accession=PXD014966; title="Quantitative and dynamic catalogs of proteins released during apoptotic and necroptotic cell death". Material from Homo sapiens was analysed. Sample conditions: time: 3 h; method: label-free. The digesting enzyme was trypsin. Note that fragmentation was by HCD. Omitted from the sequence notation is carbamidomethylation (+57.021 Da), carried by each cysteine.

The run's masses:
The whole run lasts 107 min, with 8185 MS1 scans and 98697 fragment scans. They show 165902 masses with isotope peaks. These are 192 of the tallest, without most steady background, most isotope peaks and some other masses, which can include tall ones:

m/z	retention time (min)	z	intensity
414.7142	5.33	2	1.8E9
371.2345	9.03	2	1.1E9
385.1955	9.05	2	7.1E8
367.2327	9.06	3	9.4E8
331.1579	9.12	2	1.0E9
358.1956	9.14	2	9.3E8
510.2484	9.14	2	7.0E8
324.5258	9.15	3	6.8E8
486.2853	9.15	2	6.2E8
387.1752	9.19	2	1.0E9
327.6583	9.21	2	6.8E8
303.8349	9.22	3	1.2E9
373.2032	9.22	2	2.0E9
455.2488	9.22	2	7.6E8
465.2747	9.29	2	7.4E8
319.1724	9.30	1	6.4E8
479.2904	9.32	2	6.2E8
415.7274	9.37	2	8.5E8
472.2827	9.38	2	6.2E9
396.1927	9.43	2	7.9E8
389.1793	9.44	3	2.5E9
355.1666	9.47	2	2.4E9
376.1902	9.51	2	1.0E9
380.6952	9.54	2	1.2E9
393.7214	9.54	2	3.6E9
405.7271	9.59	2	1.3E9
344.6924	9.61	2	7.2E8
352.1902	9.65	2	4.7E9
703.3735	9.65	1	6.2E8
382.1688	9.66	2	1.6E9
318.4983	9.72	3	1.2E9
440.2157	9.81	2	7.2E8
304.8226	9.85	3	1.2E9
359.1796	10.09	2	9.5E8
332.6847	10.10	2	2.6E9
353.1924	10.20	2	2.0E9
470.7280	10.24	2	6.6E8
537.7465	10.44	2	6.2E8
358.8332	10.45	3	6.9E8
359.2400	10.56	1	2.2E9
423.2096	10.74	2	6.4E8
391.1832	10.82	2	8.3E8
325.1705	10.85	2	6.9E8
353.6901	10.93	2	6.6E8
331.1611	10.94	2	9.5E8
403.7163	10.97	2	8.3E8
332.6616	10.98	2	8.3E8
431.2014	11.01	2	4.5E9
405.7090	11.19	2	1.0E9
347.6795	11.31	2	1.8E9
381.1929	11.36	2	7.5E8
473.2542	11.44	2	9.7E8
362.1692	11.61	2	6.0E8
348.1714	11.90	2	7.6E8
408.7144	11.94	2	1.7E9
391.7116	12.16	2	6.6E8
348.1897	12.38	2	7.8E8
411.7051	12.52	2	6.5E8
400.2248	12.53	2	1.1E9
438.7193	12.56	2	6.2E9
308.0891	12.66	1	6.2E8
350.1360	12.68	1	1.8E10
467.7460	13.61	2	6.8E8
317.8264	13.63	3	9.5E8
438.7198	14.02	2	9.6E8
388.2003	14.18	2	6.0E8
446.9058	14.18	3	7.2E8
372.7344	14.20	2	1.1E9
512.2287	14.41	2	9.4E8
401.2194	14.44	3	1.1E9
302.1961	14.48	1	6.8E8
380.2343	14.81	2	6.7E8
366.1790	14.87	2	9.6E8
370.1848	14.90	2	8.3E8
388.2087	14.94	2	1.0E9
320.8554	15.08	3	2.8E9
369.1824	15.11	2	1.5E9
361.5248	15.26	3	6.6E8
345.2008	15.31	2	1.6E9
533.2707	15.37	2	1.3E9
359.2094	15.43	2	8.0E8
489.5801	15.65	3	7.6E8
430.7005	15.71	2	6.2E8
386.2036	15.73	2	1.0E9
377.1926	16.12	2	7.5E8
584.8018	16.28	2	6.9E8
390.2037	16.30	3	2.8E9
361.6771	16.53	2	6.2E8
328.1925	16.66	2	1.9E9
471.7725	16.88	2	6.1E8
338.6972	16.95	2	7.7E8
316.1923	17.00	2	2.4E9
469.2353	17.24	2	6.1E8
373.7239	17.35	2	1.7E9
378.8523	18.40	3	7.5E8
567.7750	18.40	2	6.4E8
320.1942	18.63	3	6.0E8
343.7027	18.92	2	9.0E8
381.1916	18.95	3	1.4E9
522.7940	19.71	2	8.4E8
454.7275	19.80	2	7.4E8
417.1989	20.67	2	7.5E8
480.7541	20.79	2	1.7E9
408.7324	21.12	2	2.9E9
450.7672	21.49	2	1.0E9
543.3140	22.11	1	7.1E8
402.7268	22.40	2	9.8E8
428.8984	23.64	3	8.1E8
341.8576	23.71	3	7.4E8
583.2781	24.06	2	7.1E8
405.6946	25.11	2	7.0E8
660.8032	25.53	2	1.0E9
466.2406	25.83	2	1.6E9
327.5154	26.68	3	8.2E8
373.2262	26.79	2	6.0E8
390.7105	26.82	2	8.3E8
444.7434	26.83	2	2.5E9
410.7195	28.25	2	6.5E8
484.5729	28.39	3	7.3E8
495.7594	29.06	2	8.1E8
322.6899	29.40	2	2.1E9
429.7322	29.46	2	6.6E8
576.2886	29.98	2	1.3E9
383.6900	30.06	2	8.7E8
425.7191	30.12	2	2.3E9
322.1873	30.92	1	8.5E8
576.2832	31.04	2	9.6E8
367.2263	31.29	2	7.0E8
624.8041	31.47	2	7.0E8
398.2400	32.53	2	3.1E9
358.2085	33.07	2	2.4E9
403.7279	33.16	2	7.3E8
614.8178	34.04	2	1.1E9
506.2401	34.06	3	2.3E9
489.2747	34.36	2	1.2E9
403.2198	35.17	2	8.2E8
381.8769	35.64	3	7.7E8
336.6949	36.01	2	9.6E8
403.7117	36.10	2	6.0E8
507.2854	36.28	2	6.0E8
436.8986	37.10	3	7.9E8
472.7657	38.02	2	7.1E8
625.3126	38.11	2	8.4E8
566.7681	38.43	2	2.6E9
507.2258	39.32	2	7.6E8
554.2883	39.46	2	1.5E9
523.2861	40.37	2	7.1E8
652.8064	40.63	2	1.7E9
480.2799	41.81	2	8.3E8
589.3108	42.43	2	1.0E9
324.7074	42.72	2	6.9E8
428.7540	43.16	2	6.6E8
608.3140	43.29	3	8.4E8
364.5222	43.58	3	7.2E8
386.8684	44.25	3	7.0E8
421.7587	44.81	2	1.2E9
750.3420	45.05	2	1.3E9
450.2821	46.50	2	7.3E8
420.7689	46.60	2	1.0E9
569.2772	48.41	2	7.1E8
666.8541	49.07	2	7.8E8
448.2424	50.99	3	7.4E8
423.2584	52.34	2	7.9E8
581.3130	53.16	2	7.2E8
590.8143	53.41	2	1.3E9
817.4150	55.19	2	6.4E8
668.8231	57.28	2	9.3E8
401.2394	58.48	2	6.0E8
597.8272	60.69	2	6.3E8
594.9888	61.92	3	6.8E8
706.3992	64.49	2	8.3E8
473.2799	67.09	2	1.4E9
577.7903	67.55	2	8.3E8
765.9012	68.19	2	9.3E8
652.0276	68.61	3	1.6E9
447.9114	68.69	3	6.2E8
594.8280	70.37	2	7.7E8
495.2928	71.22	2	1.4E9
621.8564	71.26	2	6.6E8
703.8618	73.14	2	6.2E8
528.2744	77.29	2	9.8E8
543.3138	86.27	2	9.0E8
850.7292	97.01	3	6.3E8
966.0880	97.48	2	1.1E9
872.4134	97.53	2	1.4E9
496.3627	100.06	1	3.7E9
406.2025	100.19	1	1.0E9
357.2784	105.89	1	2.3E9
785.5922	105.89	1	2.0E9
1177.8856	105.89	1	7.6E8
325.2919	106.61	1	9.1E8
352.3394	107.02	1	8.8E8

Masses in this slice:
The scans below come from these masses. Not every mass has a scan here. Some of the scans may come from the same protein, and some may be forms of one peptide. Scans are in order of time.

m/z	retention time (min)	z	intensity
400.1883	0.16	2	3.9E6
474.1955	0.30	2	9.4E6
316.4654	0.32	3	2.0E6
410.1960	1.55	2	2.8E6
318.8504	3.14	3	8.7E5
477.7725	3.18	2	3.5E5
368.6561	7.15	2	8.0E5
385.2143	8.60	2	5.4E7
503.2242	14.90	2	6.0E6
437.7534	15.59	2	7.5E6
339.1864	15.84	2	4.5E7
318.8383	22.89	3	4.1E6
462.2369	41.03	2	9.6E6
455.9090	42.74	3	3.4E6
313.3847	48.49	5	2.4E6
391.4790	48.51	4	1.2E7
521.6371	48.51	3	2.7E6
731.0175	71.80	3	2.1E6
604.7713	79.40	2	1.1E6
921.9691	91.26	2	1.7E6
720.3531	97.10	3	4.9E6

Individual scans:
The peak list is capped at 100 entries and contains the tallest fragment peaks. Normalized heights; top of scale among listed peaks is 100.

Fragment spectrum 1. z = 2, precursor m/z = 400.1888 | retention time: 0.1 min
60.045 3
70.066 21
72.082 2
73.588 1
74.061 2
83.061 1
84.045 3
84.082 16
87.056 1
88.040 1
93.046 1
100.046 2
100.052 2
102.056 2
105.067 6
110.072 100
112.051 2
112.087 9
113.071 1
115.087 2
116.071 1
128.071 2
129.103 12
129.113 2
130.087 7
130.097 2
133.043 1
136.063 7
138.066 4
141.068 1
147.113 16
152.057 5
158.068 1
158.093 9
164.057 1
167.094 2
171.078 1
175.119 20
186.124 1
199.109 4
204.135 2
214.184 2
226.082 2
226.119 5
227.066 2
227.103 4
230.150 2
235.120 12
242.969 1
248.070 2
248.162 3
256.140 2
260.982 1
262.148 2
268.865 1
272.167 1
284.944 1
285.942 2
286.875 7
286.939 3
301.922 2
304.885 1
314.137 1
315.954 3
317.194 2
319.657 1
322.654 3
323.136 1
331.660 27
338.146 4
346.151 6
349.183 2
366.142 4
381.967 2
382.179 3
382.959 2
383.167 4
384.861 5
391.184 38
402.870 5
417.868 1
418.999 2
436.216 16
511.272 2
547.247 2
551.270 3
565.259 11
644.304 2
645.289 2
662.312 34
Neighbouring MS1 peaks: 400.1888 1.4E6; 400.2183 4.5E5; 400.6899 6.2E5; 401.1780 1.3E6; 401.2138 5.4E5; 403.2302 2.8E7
Peak identities:
m/z 175.119: y1 +R
m/z 349.183: y3 +SS
m/z 436.216: y4 +S
m/z 565.259: y5 +E
m/z 662.312: y6 +P
m/z 331.660: y6++
m/z 235.120: b2 +HP
m/z 158.093: y1-NH3
m/z 547.247: y5-H2O
m/z 644.304: y6-H2O
m/z 645.289: y6-NH3
m/z 322.654: y6-H2O++
m/z 346.151: b3-H2O
m/z 391.184: p-H2O++
m/z 199.109: internal-PE-CO
m/z 227.103: internal-PE
m/z 314.137: internal-PES
m/z 60.045: imm. S
m/z 70.066: imm. P
m/z 84.045: imm. E-H2O
m/z 102.056: imm. E
m/z 110.072: imm. H
m/z 112.087: imm. R-NH3
m/z 129.113: imm. R
Top candidate: HPESSSR
Estimated confidence: firm, 99%
Source protein: ATP-dependent RNA helicase DDX42 (DDX42, Q86XP3)

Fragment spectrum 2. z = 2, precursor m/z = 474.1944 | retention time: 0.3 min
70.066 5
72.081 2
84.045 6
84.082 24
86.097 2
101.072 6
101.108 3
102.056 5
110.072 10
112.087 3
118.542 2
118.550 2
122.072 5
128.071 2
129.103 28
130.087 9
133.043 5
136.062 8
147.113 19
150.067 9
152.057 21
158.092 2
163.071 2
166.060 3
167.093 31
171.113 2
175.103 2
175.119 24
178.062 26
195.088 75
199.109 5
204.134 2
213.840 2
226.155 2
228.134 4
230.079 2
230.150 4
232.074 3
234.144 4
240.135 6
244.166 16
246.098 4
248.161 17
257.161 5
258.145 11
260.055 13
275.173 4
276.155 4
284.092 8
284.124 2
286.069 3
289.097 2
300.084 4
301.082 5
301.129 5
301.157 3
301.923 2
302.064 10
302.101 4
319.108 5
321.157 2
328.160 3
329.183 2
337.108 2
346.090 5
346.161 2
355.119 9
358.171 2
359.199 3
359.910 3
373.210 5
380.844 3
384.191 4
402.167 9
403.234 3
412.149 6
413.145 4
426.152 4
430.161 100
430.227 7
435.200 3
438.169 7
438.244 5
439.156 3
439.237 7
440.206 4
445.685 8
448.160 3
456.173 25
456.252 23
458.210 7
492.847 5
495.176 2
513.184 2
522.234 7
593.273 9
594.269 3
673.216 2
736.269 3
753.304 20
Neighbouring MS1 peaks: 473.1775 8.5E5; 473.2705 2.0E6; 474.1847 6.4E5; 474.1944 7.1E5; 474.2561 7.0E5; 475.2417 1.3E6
Peak identities:
m/z 147.113: y1 +K
m/z 275.173: y2 +Q
m/z 435.200: y3 +C
m/z 522.234: y4 +S
m/z 593.273: y5 +A
m/z 753.304: y6 +C
m/z 445.685: y7++ +H
m/z 195.088: b2 +GH
m/z 355.119: b3 +C
m/z 426.152: b4 +A
m/z 513.184: b5 +S
m/z 673.216: b6 +C
m/z 337.108: b6++
m/z 129.103: y1-H2O
m/z 130.087: y1-NH3
m/z 257.161: y2-H2O
m/z 258.145: y2-NH3
m/z 736.269: y6-NH3
m/z 495.176: b5-H2O
m/z 167.093: a2
m/z 319.108: internal-CAS
m/z 84.045: imm. Q-NH3
m/z 84.082: imm. K-NH3
m/z 101.072: imm. Q
m/z 101.108: imm. K
m/z 110.072: imm. H
m/z 133.043: imm. C(cam)
Top candidate: GHCASCQK
Estimated confidence: firm, 99%
Source protein: Leupaxin (LPXN, O60711)

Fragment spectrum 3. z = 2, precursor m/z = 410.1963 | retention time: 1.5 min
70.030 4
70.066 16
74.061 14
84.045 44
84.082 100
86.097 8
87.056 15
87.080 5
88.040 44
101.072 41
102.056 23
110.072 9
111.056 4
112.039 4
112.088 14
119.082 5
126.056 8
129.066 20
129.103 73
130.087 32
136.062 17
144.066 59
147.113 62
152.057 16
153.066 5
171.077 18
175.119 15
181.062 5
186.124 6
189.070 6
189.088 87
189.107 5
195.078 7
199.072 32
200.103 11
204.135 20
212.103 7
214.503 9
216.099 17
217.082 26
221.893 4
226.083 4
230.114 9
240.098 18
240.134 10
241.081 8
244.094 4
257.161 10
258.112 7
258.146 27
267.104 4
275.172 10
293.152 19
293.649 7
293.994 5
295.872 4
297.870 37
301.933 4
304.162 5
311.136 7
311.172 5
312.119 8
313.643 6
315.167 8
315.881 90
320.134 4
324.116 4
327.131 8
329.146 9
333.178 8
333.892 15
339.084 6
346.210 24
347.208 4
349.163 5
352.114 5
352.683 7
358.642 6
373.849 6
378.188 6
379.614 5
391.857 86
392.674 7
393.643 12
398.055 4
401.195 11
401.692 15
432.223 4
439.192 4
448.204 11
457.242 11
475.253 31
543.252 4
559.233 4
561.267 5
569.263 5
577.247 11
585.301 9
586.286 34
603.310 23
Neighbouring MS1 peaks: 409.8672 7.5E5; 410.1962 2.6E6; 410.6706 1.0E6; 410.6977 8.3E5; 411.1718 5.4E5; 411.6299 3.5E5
Peak identities:
m/z 147.113: y1 +K
m/z 275.172: y2 +Q
m/z 346.210: y3 +A
m/z 475.253: y4 +E
m/z 603.310: y5 +Q
m/z 352.683: y6++ +T
m/z 217.082: b2 +DT
m/z 129.103: y1-H2O
m/z 130.087: y1-NH3
m/z 257.161: y2-H2O
m/z 258.146: y2-NH3
m/z 457.242: y4-H2O
m/z 585.301: y5-H2O
m/z 586.286: y5-NH3
m/z 293.152: y5-H2O++
m/z 293.649: y5-NH3++
m/z 199.072: b2-H2O
m/z 327.131: b3-H2O
m/z 88.040: a1
m/z 189.088: a2
m/z 401.195: p-H2O++
m/z 311.136: internal-QEA-H2O
m/z 329.146: internal-QEA
m/z 74.061: imm. T
m/z 84.045: imm. E-H2O
m/z 84.082: imm. K-NH3
m/z 101.072: imm. Q
m/z 102.056: imm. E
Top candidate: DTQEAQK
Estimated confidence: good, 90%

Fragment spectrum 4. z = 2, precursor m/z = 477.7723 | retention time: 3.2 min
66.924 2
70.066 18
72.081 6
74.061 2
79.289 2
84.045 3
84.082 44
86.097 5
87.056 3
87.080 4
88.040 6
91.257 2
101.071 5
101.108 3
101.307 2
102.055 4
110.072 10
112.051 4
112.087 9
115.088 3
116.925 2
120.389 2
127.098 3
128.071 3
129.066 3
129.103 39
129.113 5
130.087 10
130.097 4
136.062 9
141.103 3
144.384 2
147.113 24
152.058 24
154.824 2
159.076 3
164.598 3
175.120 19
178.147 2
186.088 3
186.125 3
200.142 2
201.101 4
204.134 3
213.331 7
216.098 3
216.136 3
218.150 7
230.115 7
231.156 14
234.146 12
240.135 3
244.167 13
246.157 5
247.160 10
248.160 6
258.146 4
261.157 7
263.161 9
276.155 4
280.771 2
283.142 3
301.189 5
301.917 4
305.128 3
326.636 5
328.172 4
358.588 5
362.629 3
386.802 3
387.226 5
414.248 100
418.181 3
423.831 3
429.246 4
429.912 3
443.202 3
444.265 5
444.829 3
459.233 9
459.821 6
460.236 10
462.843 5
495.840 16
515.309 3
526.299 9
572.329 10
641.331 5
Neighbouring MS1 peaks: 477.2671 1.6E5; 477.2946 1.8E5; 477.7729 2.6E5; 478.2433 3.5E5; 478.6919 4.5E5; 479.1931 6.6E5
Peak identities:
m/z 147.113: y1 +K
m/z 244.167: y2 +P
m/z 641.331: y6
m/z 186.125: b2 +KG
m/z 429.246: b4 +KD
m/z 526.299: b5 +P
m/z 129.103: y1-H2O
m/z 130.087: y1-NH3
m/z 101.108: a1
m/z 70.066: imm. P
m/z 84.082: imm. K-NH3
m/z 87.056: imm. N
m/z 88.040: imm. D
Top candidate: KGKDPNAPK
Estimated confidence: good, 90%
Source protein: FACT complex subunit SSRP1 (SSRP1, Q08945)

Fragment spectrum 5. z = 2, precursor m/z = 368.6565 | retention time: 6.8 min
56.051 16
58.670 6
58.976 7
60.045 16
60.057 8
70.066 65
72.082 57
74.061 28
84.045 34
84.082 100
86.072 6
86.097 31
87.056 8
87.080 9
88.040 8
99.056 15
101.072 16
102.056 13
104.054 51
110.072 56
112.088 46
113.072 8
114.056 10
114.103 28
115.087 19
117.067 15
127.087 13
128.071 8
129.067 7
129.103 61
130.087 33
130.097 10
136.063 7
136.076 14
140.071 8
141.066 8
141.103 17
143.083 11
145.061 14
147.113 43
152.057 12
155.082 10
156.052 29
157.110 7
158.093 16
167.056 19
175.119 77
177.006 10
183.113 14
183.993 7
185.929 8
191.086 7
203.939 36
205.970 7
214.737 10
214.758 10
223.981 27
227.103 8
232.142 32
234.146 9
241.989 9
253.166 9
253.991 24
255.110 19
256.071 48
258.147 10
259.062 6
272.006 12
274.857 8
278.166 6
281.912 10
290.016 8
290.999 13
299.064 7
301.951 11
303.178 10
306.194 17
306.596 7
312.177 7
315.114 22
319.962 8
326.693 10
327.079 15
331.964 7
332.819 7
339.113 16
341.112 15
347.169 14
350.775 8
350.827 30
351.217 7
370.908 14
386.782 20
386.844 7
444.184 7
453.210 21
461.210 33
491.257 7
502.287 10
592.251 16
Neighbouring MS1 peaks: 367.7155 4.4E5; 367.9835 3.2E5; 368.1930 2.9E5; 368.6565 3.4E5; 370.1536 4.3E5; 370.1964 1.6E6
Peak identities:
m/z 175.119: y1 +R
m/z 232.142: y2 +G
m/z 347.169: y3 +D
m/z 461.210: y4 +N
m/z 592.251: y5 +M
m/z 145.061: b2 +GS
m/z 157.110: y1-H2O
m/z 158.093: y1-NH3
m/z 444.184: y4-NH3
m/z 117.067: a2
m/z 60.045: imm. S
m/z 87.056: imm. N
m/z 88.040: imm. D
m/z 104.054: imm. M
m/z 112.088: imm. R-NH3
Top candidate: GSMNDGR
Estimated confidence: good, 95%
Source protein: FACT complex subunit SSRP1 (SSRP1, Q08945)

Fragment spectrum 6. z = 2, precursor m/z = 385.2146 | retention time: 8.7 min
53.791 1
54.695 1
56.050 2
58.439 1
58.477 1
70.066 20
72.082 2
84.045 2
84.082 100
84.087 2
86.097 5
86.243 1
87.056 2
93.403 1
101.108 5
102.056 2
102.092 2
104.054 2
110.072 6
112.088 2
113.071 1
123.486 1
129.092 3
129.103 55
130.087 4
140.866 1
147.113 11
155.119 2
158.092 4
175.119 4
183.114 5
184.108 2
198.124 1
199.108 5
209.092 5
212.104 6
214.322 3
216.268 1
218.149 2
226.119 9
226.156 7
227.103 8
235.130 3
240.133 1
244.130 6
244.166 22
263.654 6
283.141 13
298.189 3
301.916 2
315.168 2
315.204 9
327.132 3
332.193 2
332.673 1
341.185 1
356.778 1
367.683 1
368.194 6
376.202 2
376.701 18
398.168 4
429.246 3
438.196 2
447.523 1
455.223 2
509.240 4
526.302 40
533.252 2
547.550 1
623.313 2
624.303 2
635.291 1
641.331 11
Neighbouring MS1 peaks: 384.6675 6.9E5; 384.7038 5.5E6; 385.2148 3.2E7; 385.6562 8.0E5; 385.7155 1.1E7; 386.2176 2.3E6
Relative to scan 4, the neutral mass is about 185.12 Da lighter. Recurring here: scan 4's y1, y2 and y6. Shifted by that mass: scan 4's b4 to 244.130 (b2 here), b5 to 341.185 (b3 here).
Peak identities:
m/z 147.113: y1 +K
m/z 244.166: y2 +P
m/z 315.204: y3 +A
m/z 429.246: y4 +N
m/z 526.302: y5 +P
m/z 263.654: y5++
m/z 641.331: y6 +D
m/z 244.130: b2 +KD
m/z 341.185: b3 +P
m/z 455.223: b4 +N
m/z 623.313: b6 +AP
m/z 129.103: y1-H2O
m/z 130.087: y1-NH3
m/z 226.156: y2-H2O
m/z 624.303: y6-NH3
m/z 226.119: b2-H2O
m/z 227.103: b2-NH3
m/z 438.196: b4-NH3
m/z 509.240: b5-NH3
m/z 101.108: a1
m/z 376.701: p-NH3++
m/z 283.141: internal-PNA
m/z 327.132: internal-DPN
m/z 398.168: internal-DPNA
m/z 70.066: imm. P
m/z 84.082: imm. K-NH3
m/z 87.056: imm. N
Top candidate: KDPNAPK
Estimated confidence: firm, 99%
Source protein: FACT complex subunit SSRP1 (SSRP1, Q08945) (or a close relative)

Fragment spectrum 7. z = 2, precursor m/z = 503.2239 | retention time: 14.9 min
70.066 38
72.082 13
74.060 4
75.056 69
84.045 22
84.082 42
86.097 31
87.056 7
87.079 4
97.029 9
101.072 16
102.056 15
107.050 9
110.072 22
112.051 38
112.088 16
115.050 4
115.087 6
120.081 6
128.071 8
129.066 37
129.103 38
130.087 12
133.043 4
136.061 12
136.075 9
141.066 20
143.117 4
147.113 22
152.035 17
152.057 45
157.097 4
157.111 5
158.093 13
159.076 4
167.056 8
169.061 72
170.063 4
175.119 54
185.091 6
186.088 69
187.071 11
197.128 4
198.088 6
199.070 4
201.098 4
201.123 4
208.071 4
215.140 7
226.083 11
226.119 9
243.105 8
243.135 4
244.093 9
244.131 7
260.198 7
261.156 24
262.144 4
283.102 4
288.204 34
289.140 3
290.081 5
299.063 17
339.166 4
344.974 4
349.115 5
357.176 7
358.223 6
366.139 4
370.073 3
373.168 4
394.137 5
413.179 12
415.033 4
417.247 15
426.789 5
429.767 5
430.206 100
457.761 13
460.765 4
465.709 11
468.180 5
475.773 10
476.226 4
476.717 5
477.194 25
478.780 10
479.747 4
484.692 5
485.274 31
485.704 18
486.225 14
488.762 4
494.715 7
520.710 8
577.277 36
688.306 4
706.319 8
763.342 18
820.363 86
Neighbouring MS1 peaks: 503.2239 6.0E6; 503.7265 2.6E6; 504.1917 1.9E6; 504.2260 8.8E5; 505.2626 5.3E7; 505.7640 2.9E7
Peak identities:
m/z 175.119: y1 +R
m/z 288.204: y2 +I
m/z 417.247: y3 +E
m/z 577.277: y4 +C
m/z 289.140: y4++
m/z 706.319: y5 +E
m/z 763.342: y6 +G
m/z 820.363: y7 +G
m/z 186.088: b2 +GQ
m/z 157.111: y1-H2O
m/z 688.306: y5-H2O
m/z 373.168: y6-H2O++
m/z 465.709: y8-H2O++
m/z 169.061: b2-NH3
m/z 226.083: b3-NH3
m/z 283.102: b4-NH3
m/z 158.093: a2
m/z 494.715: p-NH3++
m/z 244.093: internal-GGE
m/z 84.045: imm. E-H2O
m/z 86.097: imm. L/I
m/z 101.072: imm. Q
m/z 102.056: imm. E
m/z 112.088: imm. R-NH3
m/z 133.043: imm. C(cam)
m/z 170.063: b2-NH3 13C
Top candidate: GQGGECEIR
Estimated confidence: firm, 99%
Source protein: Kinesin-like protein KIFC1 (KIFC1, Q9BW19)

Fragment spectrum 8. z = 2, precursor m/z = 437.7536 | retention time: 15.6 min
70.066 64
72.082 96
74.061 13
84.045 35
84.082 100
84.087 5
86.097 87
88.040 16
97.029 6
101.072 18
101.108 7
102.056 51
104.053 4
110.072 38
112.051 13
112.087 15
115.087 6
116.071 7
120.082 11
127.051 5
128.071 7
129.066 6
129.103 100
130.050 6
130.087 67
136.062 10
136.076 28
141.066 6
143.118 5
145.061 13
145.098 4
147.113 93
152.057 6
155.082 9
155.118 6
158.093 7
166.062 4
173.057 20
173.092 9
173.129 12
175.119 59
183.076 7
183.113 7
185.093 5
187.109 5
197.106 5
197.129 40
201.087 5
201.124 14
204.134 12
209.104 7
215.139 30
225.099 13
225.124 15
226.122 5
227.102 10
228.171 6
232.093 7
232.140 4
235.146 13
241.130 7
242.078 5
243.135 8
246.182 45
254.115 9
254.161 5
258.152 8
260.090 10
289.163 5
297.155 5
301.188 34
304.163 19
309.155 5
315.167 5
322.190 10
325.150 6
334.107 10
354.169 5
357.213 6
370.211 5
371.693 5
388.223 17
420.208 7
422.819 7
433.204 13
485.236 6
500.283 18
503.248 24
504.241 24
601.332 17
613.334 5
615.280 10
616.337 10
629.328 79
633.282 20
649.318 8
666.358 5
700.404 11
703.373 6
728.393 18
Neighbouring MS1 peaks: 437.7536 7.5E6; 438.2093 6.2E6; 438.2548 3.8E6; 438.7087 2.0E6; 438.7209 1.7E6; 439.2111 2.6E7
Peak identities:
m/z 147.113: y1 +K
m/z 246.182: y2 +V
m/z 500.283: b4
m/z 629.328: b5 +E
m/z 315.167: b5++
m/z 728.393: b6 +V
m/z 129.103: y1-H2O
m/z 130.087: y1-NH3
m/z 228.171: y2-H2O
m/z 357.213: y3-H2O
m/z 241.130: b2-NH3
m/z 74.061: a1
m/z 601.332: a5
m/z 700.404: a6
m/z 72.082: imm. V
m/z 84.045: imm. E-H2O
m/z 84.082: imm. K-NH3
m/z 86.097: imm. L/I
m/z 101.108: imm. K
m/z 102.056: imm. E
m/z 112.087: imm. R-NH3
Top candidate: TRLEEVK
Estimated confidence: good, 90%
Source protein: Endoplasmic reticulum aminopeptidase 1 (ERAP1, Q9NZ08)

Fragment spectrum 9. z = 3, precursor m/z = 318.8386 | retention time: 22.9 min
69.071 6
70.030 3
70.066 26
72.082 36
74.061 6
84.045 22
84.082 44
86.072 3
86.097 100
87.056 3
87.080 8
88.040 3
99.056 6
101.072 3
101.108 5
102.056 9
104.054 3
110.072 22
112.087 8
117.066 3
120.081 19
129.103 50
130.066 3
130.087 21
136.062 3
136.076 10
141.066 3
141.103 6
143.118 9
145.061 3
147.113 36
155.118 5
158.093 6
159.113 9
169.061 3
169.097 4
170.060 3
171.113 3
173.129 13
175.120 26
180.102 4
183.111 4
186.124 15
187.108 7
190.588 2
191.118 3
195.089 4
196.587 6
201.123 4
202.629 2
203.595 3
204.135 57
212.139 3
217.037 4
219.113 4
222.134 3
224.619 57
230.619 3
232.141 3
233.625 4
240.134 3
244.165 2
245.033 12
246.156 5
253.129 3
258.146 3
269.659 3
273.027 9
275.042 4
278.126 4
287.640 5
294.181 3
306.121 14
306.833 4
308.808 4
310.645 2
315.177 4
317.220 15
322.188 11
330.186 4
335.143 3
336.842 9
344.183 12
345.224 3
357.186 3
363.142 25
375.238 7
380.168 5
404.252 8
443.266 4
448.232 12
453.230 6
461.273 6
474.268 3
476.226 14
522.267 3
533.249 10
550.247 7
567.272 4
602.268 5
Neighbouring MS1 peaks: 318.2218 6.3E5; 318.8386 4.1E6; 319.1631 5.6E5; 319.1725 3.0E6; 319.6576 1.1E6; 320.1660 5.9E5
Peak identities:
m/z 147.113: y1 +K
m/z 74.061: y1++
m/z 204.135: y2 +G
m/z 317.220: y3 +L
m/z 159.113: y3++
m/z 404.252: y4 +S
m/z 202.629: y4++
m/z 461.273: y5 +G
m/z 129.103: y1-H2O
m/z 130.087: y1-NH3
m/z 186.124: y2-H2O
m/z 187.108: y2-NH3
m/z 443.266: y5-H2O
m/z 222.134: y5-H2O++
m/z 169.061: b2-H2O
m/z 306.121: b3-H2O
m/z 363.142: b4-H2O
m/z 476.226: b5-H2O
m/z 533.249: b6-H2O
m/z 310.645: b7-H2O++
m/z 102.056: a1
m/z 240.134: internal-LGS-H2O
m/z 258.146: internal-LGS
m/z 84.045: imm. E-H2O
m/z 84.082: imm. K-NH3
m/z 86.097: imm. L/I
m/z 101.108: imm. K
m/z 110.072: imm. H
Top candidate: EGHGLGSLGK
Estimated confidence: firm, 99%
Source protein: SURP and G-patch domain-containing protein 2 (SUGP2, Q8IX01)

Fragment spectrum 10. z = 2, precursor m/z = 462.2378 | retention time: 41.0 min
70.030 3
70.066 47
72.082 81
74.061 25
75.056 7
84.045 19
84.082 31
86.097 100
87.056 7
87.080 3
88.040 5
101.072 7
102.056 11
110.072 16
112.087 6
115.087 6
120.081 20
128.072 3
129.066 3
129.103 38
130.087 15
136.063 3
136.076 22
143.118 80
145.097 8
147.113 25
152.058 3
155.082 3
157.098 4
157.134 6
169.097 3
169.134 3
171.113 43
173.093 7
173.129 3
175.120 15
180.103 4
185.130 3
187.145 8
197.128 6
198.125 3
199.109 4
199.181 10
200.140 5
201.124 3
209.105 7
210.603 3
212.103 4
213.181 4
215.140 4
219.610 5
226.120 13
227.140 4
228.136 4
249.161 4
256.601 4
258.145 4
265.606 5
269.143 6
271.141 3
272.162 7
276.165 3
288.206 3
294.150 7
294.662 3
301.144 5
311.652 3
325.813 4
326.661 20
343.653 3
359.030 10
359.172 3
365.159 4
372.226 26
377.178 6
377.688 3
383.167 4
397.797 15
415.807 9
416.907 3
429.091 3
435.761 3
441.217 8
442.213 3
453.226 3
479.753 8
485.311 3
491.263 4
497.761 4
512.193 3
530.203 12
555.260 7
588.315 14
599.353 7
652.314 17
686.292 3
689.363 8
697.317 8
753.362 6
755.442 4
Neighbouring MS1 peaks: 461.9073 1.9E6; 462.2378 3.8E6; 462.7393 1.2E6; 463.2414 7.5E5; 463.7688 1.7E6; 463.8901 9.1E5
Peak identities:
m/z 147.113: y1 +K
m/z 294.150: y2 +M(ox)
m/z 441.217: y3 +F
m/z 555.260: y4 +N
m/z 652.314: y5 +P
m/z 326.661: y5++
m/z 753.362: y6 +T
m/z 171.113: b2 +GI
m/z 272.162: b3 +T
m/z 129.103: y1-H2O
m/z 130.087: y1-NH3
m/z 491.263: y4-CH4SO
m/z 588.315: y5-CH4SO
m/z 294.662: y5-CH4SO++
m/z 689.363: y6-CH4SO
m/z 143.118: a2
m/z 359.172: internal-PNF
m/z 70.066: imm. P
m/z 74.061: imm. T
m/z 84.082: imm. K-NH3
m/z 86.097: imm. L/I
m/z 87.056: imm. N
m/z 120.081: imm. F
Top candidate: GITPNFM(ox)K
Estimated confidence: firm, 99%
Source protein: Mitochondrial adenyl nucleotide antiporter SLC25A24 (SLC25A24, Q6NUK1)
Likely co-fragmented peptide: AHSSM(ox)VGVNLPQK, 3+, precursor 461.91. Ions: b2 209.105, y3 372.226, b4 383.167, y4 485.311, b5 530.203, y5 599.353, b7 686.292, y7 755.442

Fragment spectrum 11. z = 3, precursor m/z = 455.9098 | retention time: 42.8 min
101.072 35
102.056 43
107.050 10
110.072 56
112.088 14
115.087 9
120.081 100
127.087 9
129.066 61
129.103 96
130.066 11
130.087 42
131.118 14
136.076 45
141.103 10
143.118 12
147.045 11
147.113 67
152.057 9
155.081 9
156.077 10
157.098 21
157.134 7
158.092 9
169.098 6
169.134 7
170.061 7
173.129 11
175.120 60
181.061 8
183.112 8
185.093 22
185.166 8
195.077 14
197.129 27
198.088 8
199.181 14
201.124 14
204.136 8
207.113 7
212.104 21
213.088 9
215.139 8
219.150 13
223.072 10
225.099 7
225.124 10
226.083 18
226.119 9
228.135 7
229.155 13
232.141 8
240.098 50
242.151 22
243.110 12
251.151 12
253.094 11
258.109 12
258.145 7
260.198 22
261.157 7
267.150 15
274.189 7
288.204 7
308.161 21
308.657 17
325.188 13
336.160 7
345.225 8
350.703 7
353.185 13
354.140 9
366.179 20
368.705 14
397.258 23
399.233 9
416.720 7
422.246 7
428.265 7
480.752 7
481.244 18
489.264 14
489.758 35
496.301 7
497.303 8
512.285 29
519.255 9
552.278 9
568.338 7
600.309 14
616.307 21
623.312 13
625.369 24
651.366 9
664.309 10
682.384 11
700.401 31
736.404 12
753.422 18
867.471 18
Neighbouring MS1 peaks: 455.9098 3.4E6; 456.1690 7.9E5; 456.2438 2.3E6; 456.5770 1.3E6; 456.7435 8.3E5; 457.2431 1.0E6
Peak identities:
m/z 147.113: y1 +K
m/z 260.198: y2 +L
m/z 397.258: y3 +H
m/z 512.285: y4 +D
m/z 625.369: y5 +L
m/z 753.422: y6 +Q
m/z 867.471: y7 +N
m/z 258.109: b2 +EQ
m/z 129.103: y1-H2O
m/z 130.087: y1-NH3
m/z 736.404: y6-NH3
m/z 368.705: y6-NH3++
m/z 489.264: y8-H2O++
m/z 489.758: y8-NH3++
m/z 240.098: b2-H2O
m/z 353.185: b3-H2O
m/z 481.244: b4-H2O
m/z 102.056: a1
m/z 366.179: internal-LDH
m/z 101.072: imm. Q
m/z 110.072: imm. H
Top candidate: EQIQNQLDHLK
Estimated confidence: firm, 99%
Source protein: Zinc finger protein RFP (TRIM27, P14373)

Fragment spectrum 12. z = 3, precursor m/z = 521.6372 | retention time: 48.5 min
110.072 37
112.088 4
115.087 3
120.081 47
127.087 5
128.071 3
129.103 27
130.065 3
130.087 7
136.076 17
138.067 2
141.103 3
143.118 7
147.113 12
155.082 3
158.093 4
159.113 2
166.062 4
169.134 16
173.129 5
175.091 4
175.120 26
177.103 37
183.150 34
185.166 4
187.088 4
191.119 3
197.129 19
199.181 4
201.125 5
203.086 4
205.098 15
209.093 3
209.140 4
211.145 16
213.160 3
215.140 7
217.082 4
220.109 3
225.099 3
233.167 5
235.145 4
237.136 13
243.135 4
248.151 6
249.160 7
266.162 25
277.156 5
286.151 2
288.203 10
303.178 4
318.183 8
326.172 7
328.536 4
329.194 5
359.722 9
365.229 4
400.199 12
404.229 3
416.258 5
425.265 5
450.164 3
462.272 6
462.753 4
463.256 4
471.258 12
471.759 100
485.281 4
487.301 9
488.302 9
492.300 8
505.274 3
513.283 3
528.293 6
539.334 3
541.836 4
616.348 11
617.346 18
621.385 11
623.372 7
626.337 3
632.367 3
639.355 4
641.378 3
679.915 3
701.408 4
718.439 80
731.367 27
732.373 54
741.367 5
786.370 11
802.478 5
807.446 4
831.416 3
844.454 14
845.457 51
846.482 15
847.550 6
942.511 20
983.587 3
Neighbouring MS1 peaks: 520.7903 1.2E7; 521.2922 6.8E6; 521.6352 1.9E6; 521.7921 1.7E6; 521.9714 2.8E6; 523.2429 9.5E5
Peak identities:
m/z 175.120: y1 +R
m/z 288.203: y2 +I
m/z 425.265: y3 +H
m/z 621.385: y5 +PV
m/z 718.439: y6 +P
m/z 359.722: y6++
m/z 983.587: y8 +HK
m/z 492.300: y8++
m/z 541.836: y9++ +V
m/z 623.372: y10++ +Y
m/z 679.915: y11++ +I
m/z 205.098: b2 +GF
m/z 318.183: b3 +I
m/z 845.457: b7
m/z 942.511: b8 +P
m/z 471.759: b8++
m/z 158.093: y1-NH3
m/z 701.408: y6-NH3
m/z 187.088: b2-H2O
m/z 462.753: b8-H2O++
m/z 463.256: b8-NH3++
m/z 177.103: a2
m/z 209.140: internal-VH-CO
m/z 237.136: internal-VH
m/z 249.160: internal-IY-CO
m/z 266.162: internal-HK
m/z 277.156: internal-IY
m/z 365.229: internal-VHK
m/z 400.199: internal-YVH
m/z 513.283: internal-IYVH
m/z 528.293: internal-YVHK
m/z 110.072: imm. H
m/z 112.088: imm. R-NH3
m/z 120.081: imm. F
m/z 136.076: imm. Y
Top candidate: GFIYVHKPPVHIR
Estimated confidence: firm, 99%
Source protein: FACT complex subunit SSRP1 (SSRP1, Q08945)
Likely co-fragmented peptide: VPLDEALQR, 2+, precursor 520.79. Ions: b2 197.129, y2 303.178, y4 487.301, y5 616.348, y6 731.367, y7 844.454

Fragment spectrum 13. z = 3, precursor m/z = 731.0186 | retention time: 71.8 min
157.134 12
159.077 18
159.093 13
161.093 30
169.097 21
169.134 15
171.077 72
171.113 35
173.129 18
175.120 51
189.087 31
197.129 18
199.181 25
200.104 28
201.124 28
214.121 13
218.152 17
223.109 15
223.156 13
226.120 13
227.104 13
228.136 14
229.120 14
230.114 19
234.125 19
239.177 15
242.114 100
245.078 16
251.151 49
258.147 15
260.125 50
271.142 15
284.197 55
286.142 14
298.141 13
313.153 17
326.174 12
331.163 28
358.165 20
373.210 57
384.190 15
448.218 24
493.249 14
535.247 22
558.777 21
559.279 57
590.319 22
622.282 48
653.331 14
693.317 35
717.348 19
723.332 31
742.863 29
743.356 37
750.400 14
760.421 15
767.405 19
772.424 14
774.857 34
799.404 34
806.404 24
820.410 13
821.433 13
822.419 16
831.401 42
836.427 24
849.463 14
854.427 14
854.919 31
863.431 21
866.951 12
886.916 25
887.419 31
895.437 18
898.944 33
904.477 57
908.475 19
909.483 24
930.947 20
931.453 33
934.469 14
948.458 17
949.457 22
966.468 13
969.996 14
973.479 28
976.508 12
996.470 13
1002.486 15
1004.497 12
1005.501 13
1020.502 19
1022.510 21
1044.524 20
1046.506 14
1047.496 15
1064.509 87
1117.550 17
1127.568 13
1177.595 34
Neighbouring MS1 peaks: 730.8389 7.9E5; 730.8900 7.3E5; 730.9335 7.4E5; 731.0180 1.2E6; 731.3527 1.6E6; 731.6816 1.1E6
Peak identities:
m/z 218.152: y2 +AK
m/z 493.249: y4 +M(ox)Q
m/z 622.282: y5 +E
m/z 723.332: y6 +T
m/z 836.427: y7 +L
m/z 973.479: y8 +H
m/z 1044.524: y9 +A
m/z 717.348: y12++ +ELM(ox)
m/z 774.857: y13++ +D
m/z 831.401: y14++ +L
m/z 895.437: y15++ +Q
m/z 930.947: y16++ +A
m/z 966.468: y17++ +A
m/z 189.087: b2 +TS
m/z 260.125: b3 +A
m/z 331.163: b4 +A
m/z 887.419: b9
m/z 201.124: y2-NH3
m/z 772.424: y7-CH4SO
m/z 909.483: y8-CH4SO
m/z 742.863: y13-CH4SO++
m/z 799.404: y14-CH4SO++
m/z 863.431: y15-CH4SO++
m/z 886.916: y15-NH3++
m/z 898.944: y16-CH4SO++
m/z 934.469: y17-CH4SO++
m/z 171.077: b2-H2O
m/z 242.114: b3-H2O
m/z 313.153: b4-H2O
m/z 384.190: b5-H2O
m/z 161.093: a2
m/z 214.121: internal-AAA
m/z 230.114: internal-SAA
m/z 271.142: internal-AAQ
m/z 358.165: internal-LDE
m/z 931.453: y16++ 13C
Top candidate: TSAAAQLDELM(ox)AHLTEM(ox)QAK
Estimated confidence: firm, 99%
Source protein: Leupaxin (LPXN, O60711)

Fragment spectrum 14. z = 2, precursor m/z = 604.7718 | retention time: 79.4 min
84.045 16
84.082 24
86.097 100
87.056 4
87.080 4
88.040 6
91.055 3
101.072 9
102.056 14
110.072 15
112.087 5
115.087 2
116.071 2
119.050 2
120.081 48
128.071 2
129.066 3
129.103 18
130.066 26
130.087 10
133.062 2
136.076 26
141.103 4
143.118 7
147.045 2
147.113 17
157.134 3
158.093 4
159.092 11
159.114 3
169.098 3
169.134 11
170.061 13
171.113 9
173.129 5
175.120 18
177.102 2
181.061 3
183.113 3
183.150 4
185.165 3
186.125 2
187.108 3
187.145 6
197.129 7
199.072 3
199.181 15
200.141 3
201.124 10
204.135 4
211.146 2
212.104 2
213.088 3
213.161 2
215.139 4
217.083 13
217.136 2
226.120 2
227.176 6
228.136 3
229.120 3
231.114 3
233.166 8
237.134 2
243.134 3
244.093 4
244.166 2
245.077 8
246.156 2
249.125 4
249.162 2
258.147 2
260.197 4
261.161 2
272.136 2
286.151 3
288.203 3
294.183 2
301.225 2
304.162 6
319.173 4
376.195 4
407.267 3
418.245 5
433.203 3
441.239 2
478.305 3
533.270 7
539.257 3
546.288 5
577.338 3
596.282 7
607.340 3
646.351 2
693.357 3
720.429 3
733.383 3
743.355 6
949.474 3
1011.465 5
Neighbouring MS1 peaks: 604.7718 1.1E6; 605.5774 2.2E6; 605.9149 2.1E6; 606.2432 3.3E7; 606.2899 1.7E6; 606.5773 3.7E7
Peak identities: no assignments
Top candidate: unknown

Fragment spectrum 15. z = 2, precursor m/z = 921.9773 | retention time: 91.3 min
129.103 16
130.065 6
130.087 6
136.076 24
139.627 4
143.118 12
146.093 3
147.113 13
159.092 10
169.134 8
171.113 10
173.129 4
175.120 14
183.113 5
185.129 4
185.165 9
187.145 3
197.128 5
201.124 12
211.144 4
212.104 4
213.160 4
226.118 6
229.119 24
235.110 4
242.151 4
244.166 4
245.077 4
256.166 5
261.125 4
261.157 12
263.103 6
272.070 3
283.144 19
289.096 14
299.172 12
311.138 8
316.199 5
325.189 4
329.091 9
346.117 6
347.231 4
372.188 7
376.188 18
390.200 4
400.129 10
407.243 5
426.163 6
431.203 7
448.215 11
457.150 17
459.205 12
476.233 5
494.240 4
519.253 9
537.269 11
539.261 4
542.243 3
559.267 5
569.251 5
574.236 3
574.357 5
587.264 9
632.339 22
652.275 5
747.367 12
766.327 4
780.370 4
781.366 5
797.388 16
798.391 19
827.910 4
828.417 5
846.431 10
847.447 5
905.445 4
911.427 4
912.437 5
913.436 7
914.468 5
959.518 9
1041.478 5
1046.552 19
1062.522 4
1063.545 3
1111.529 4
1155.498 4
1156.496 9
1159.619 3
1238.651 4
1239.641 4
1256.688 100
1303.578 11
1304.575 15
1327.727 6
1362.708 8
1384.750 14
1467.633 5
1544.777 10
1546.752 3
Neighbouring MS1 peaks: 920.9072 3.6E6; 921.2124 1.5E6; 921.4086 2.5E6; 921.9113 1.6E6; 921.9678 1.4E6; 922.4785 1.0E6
Peak identities:
m/z 175.120: y1 +R
m/z 448.215: y4 +GSE
m/z 519.253: y5 +A
m/z 632.339: y6 +L
m/z 747.367: y7 +D
m/z 846.431: y8 +V
m/z 959.518: y9 +L
m/z 1046.552: y10 +S
m/z 1256.688: y12 +PL
m/z 1327.727: y13 +A
m/z 1384.750: y14 +G
m/z 1544.777: y15 +C
m/z 171.113: b2 +GL
m/z 299.172: b3 +Q
m/z 459.205: b4 +C
m/z 587.264: b6 +GA
m/z 828.417: y8-H2O
m/z 827.910: y16-H2O++
m/z 569.251: b6-H2O
m/z 780.370: b8-NH3
m/z 143.118: a2
m/z 559.267: a6
m/z 226.118: internal-GAP
m/z 242.151: internal-LAG
m/z 289.096: internal-CGA
m/z 346.117: internal-QCG
Top candidate: GLQCGAPLSLVDLAGSER
Estimated confidence: firm, 99%
Source protein: Kinesin-like protein KIFC1 (KIFC1, Q9BW19)
Likely co-fragmented peptide: IDFYFDENPYFENK, 2+, precursor 920.90. Ions: y1 147.113, b2 229.119, y2 261.157, b3 376.188, y3 390.200, y4 537.269, y6 797.388, y7 911.427, y9 1155.498

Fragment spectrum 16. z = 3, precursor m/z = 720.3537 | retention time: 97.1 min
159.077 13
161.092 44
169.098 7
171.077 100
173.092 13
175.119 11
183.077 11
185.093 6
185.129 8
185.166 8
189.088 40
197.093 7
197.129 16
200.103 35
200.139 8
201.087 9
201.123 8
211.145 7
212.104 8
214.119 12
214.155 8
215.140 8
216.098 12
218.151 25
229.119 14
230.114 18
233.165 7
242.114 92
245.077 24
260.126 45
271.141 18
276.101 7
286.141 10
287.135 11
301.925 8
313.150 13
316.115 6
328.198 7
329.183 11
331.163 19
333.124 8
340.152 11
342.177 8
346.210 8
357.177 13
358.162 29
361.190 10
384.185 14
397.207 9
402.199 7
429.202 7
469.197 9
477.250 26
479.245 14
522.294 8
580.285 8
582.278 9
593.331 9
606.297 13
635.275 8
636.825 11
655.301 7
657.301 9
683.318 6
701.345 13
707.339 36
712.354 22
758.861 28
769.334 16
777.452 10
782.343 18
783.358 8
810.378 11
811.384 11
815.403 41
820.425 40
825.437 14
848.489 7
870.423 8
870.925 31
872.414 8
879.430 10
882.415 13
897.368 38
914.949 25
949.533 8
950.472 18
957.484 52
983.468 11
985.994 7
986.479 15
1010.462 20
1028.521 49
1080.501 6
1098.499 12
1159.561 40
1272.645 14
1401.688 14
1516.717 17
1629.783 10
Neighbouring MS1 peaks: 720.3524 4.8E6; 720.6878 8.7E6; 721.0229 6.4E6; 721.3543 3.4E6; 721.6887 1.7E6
Relative to scan 13, this peptide measures about 31.99 Da lighter. The peaks in common include that scan's b2, b3, b4 and y2. Shifted by that mass, divided by the ion's charge: scan 13's y12++ to 701.345, y13++ to 758.861, y14++ to 815.403, y15++ to 879.430, y16++ to 914.949.
Peak identities:
m/z 218.151: y2 +AK
m/z 346.210: y3 +Q
m/z 477.250: y4 +M
m/z 606.297: y5 +E
m/z 707.339: y6 +T
m/z 820.425: y7 +L
m/z 957.484: y8 +H
m/z 479.245: y8++
m/z 1028.521: y9 +A
m/z 1159.561: y10 +M
m/z 580.285: y10++
m/z 1272.645: y11 +L
m/z 636.825: y11++
m/z 1401.688: y12 +E
m/z 701.345: y12++
m/z 1516.717: y13 +D
m/z 758.861: y13++
m/z 815.403: y14++ +L
m/z 879.430: y15++ +Q
m/z 914.949: y16++ +A
m/z 950.472: y17++ +A
m/z 985.994: y18++ +A
m/z 189.088: b2 +TS
m/z 260.126: b3 +A
m/z 331.163: b4 +A
m/z 402.199: b5 +A
m/z 200.139: y2-H2O
m/z 201.123: y2-NH3
m/z 328.198: y3-H2O
m/z 329.183: y3-NH3
m/z 870.423: y15-H2O++
m/z 870.925: y15-NH3++
m/z 171.077: b2-H2O
m/z 242.114: b3-H2O
m/z 313.150: b4-H2O
m/z 384.185: b5-H2O
m/z 983.468: b10-NH3
m/z 161.092: a2
m/z 159.077: internal-SA
m/z 197.129: internal-LT-H2O
m/z 200.103: internal-AQ
m/z 212.104: internal-SAA-H2O
m/z 214.119: internal-AAA
m/z 215.140: internal-LT
m/z 229.119: internal-LD
m/z 230.114: internal-SAA
m/z 245.077: internal-DE
m/z 271.141: internal-AAQ
m/z 340.152: internal-LDE-H2O
m/z 342.177: internal-AAAQ
m/z 357.177: internal-QLD
m/z 358.162: internal-LDE
Top candidate: TSAAAQLDELMAHLTEMQAK
Estimated confidence: firm, 99%
Source protein: Leupaxin (LPXN, O60711)

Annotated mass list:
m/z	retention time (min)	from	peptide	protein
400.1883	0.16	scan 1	HPESSSR	DDX42
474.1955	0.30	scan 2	GHCASCQK	LPXN
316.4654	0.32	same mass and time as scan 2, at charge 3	GHCASCQK	LPXN
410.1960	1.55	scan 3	DTQEAQK	-
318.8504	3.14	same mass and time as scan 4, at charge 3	KGKDPNAPK	SSRP1
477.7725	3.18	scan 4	KGKDPNAPK	SSRP1
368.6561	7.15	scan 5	GSMNDGR	SSRP1
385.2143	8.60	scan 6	KDPNAPK	SSRP1 (or a close relative)
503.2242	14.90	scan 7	GQGGECEIR	KIFC1
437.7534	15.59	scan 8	TRLEEVK	ERAP1
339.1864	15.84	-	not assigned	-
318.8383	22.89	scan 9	EGHGLGSLGK	SUGP2
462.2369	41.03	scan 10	GITPNFM(ox)K	SLC25A24
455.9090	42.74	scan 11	EQIQNQLDHLK	TRIM27
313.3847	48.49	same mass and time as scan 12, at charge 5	GFIYVHKPPVHIR	SSRP1
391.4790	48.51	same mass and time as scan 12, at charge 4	GFIYVHKPPVHIR	SSRP1
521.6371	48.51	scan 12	GFIYVHKPPVHIR	SSRP1
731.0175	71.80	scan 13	TSAAAQLDELM(ox)AHLTEM(ox)QAK	LPXN
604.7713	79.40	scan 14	not assigned	-
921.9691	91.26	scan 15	GLQCGAPLSLVDLAGSER	KIFC1
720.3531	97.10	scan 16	TSAAAQLDELMAHLTEMQAK	LPXN

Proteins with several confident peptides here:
- Scans 2, 13 and 16: 2 peptides of Leupaxin (LPXN, O60711). These scans cover residues 87-106 and 150-157 of its 386 residues.
- Scans 4, 5, 6 and 12: 4 peptides of FACT complex subunit SSRP1 (SSRP1, Q08945). These scans cover residues 16-22, 358-370 and 540-548 of its 709 residues. 1 of the peptides could also come from a close relative.
- Scans 7 and 15: 2 peptides of Kinesin-like protein KIFC1 (KIFC1, Q9BW19). These scans cover residues 480-488 and 554-571 of its 673 residues.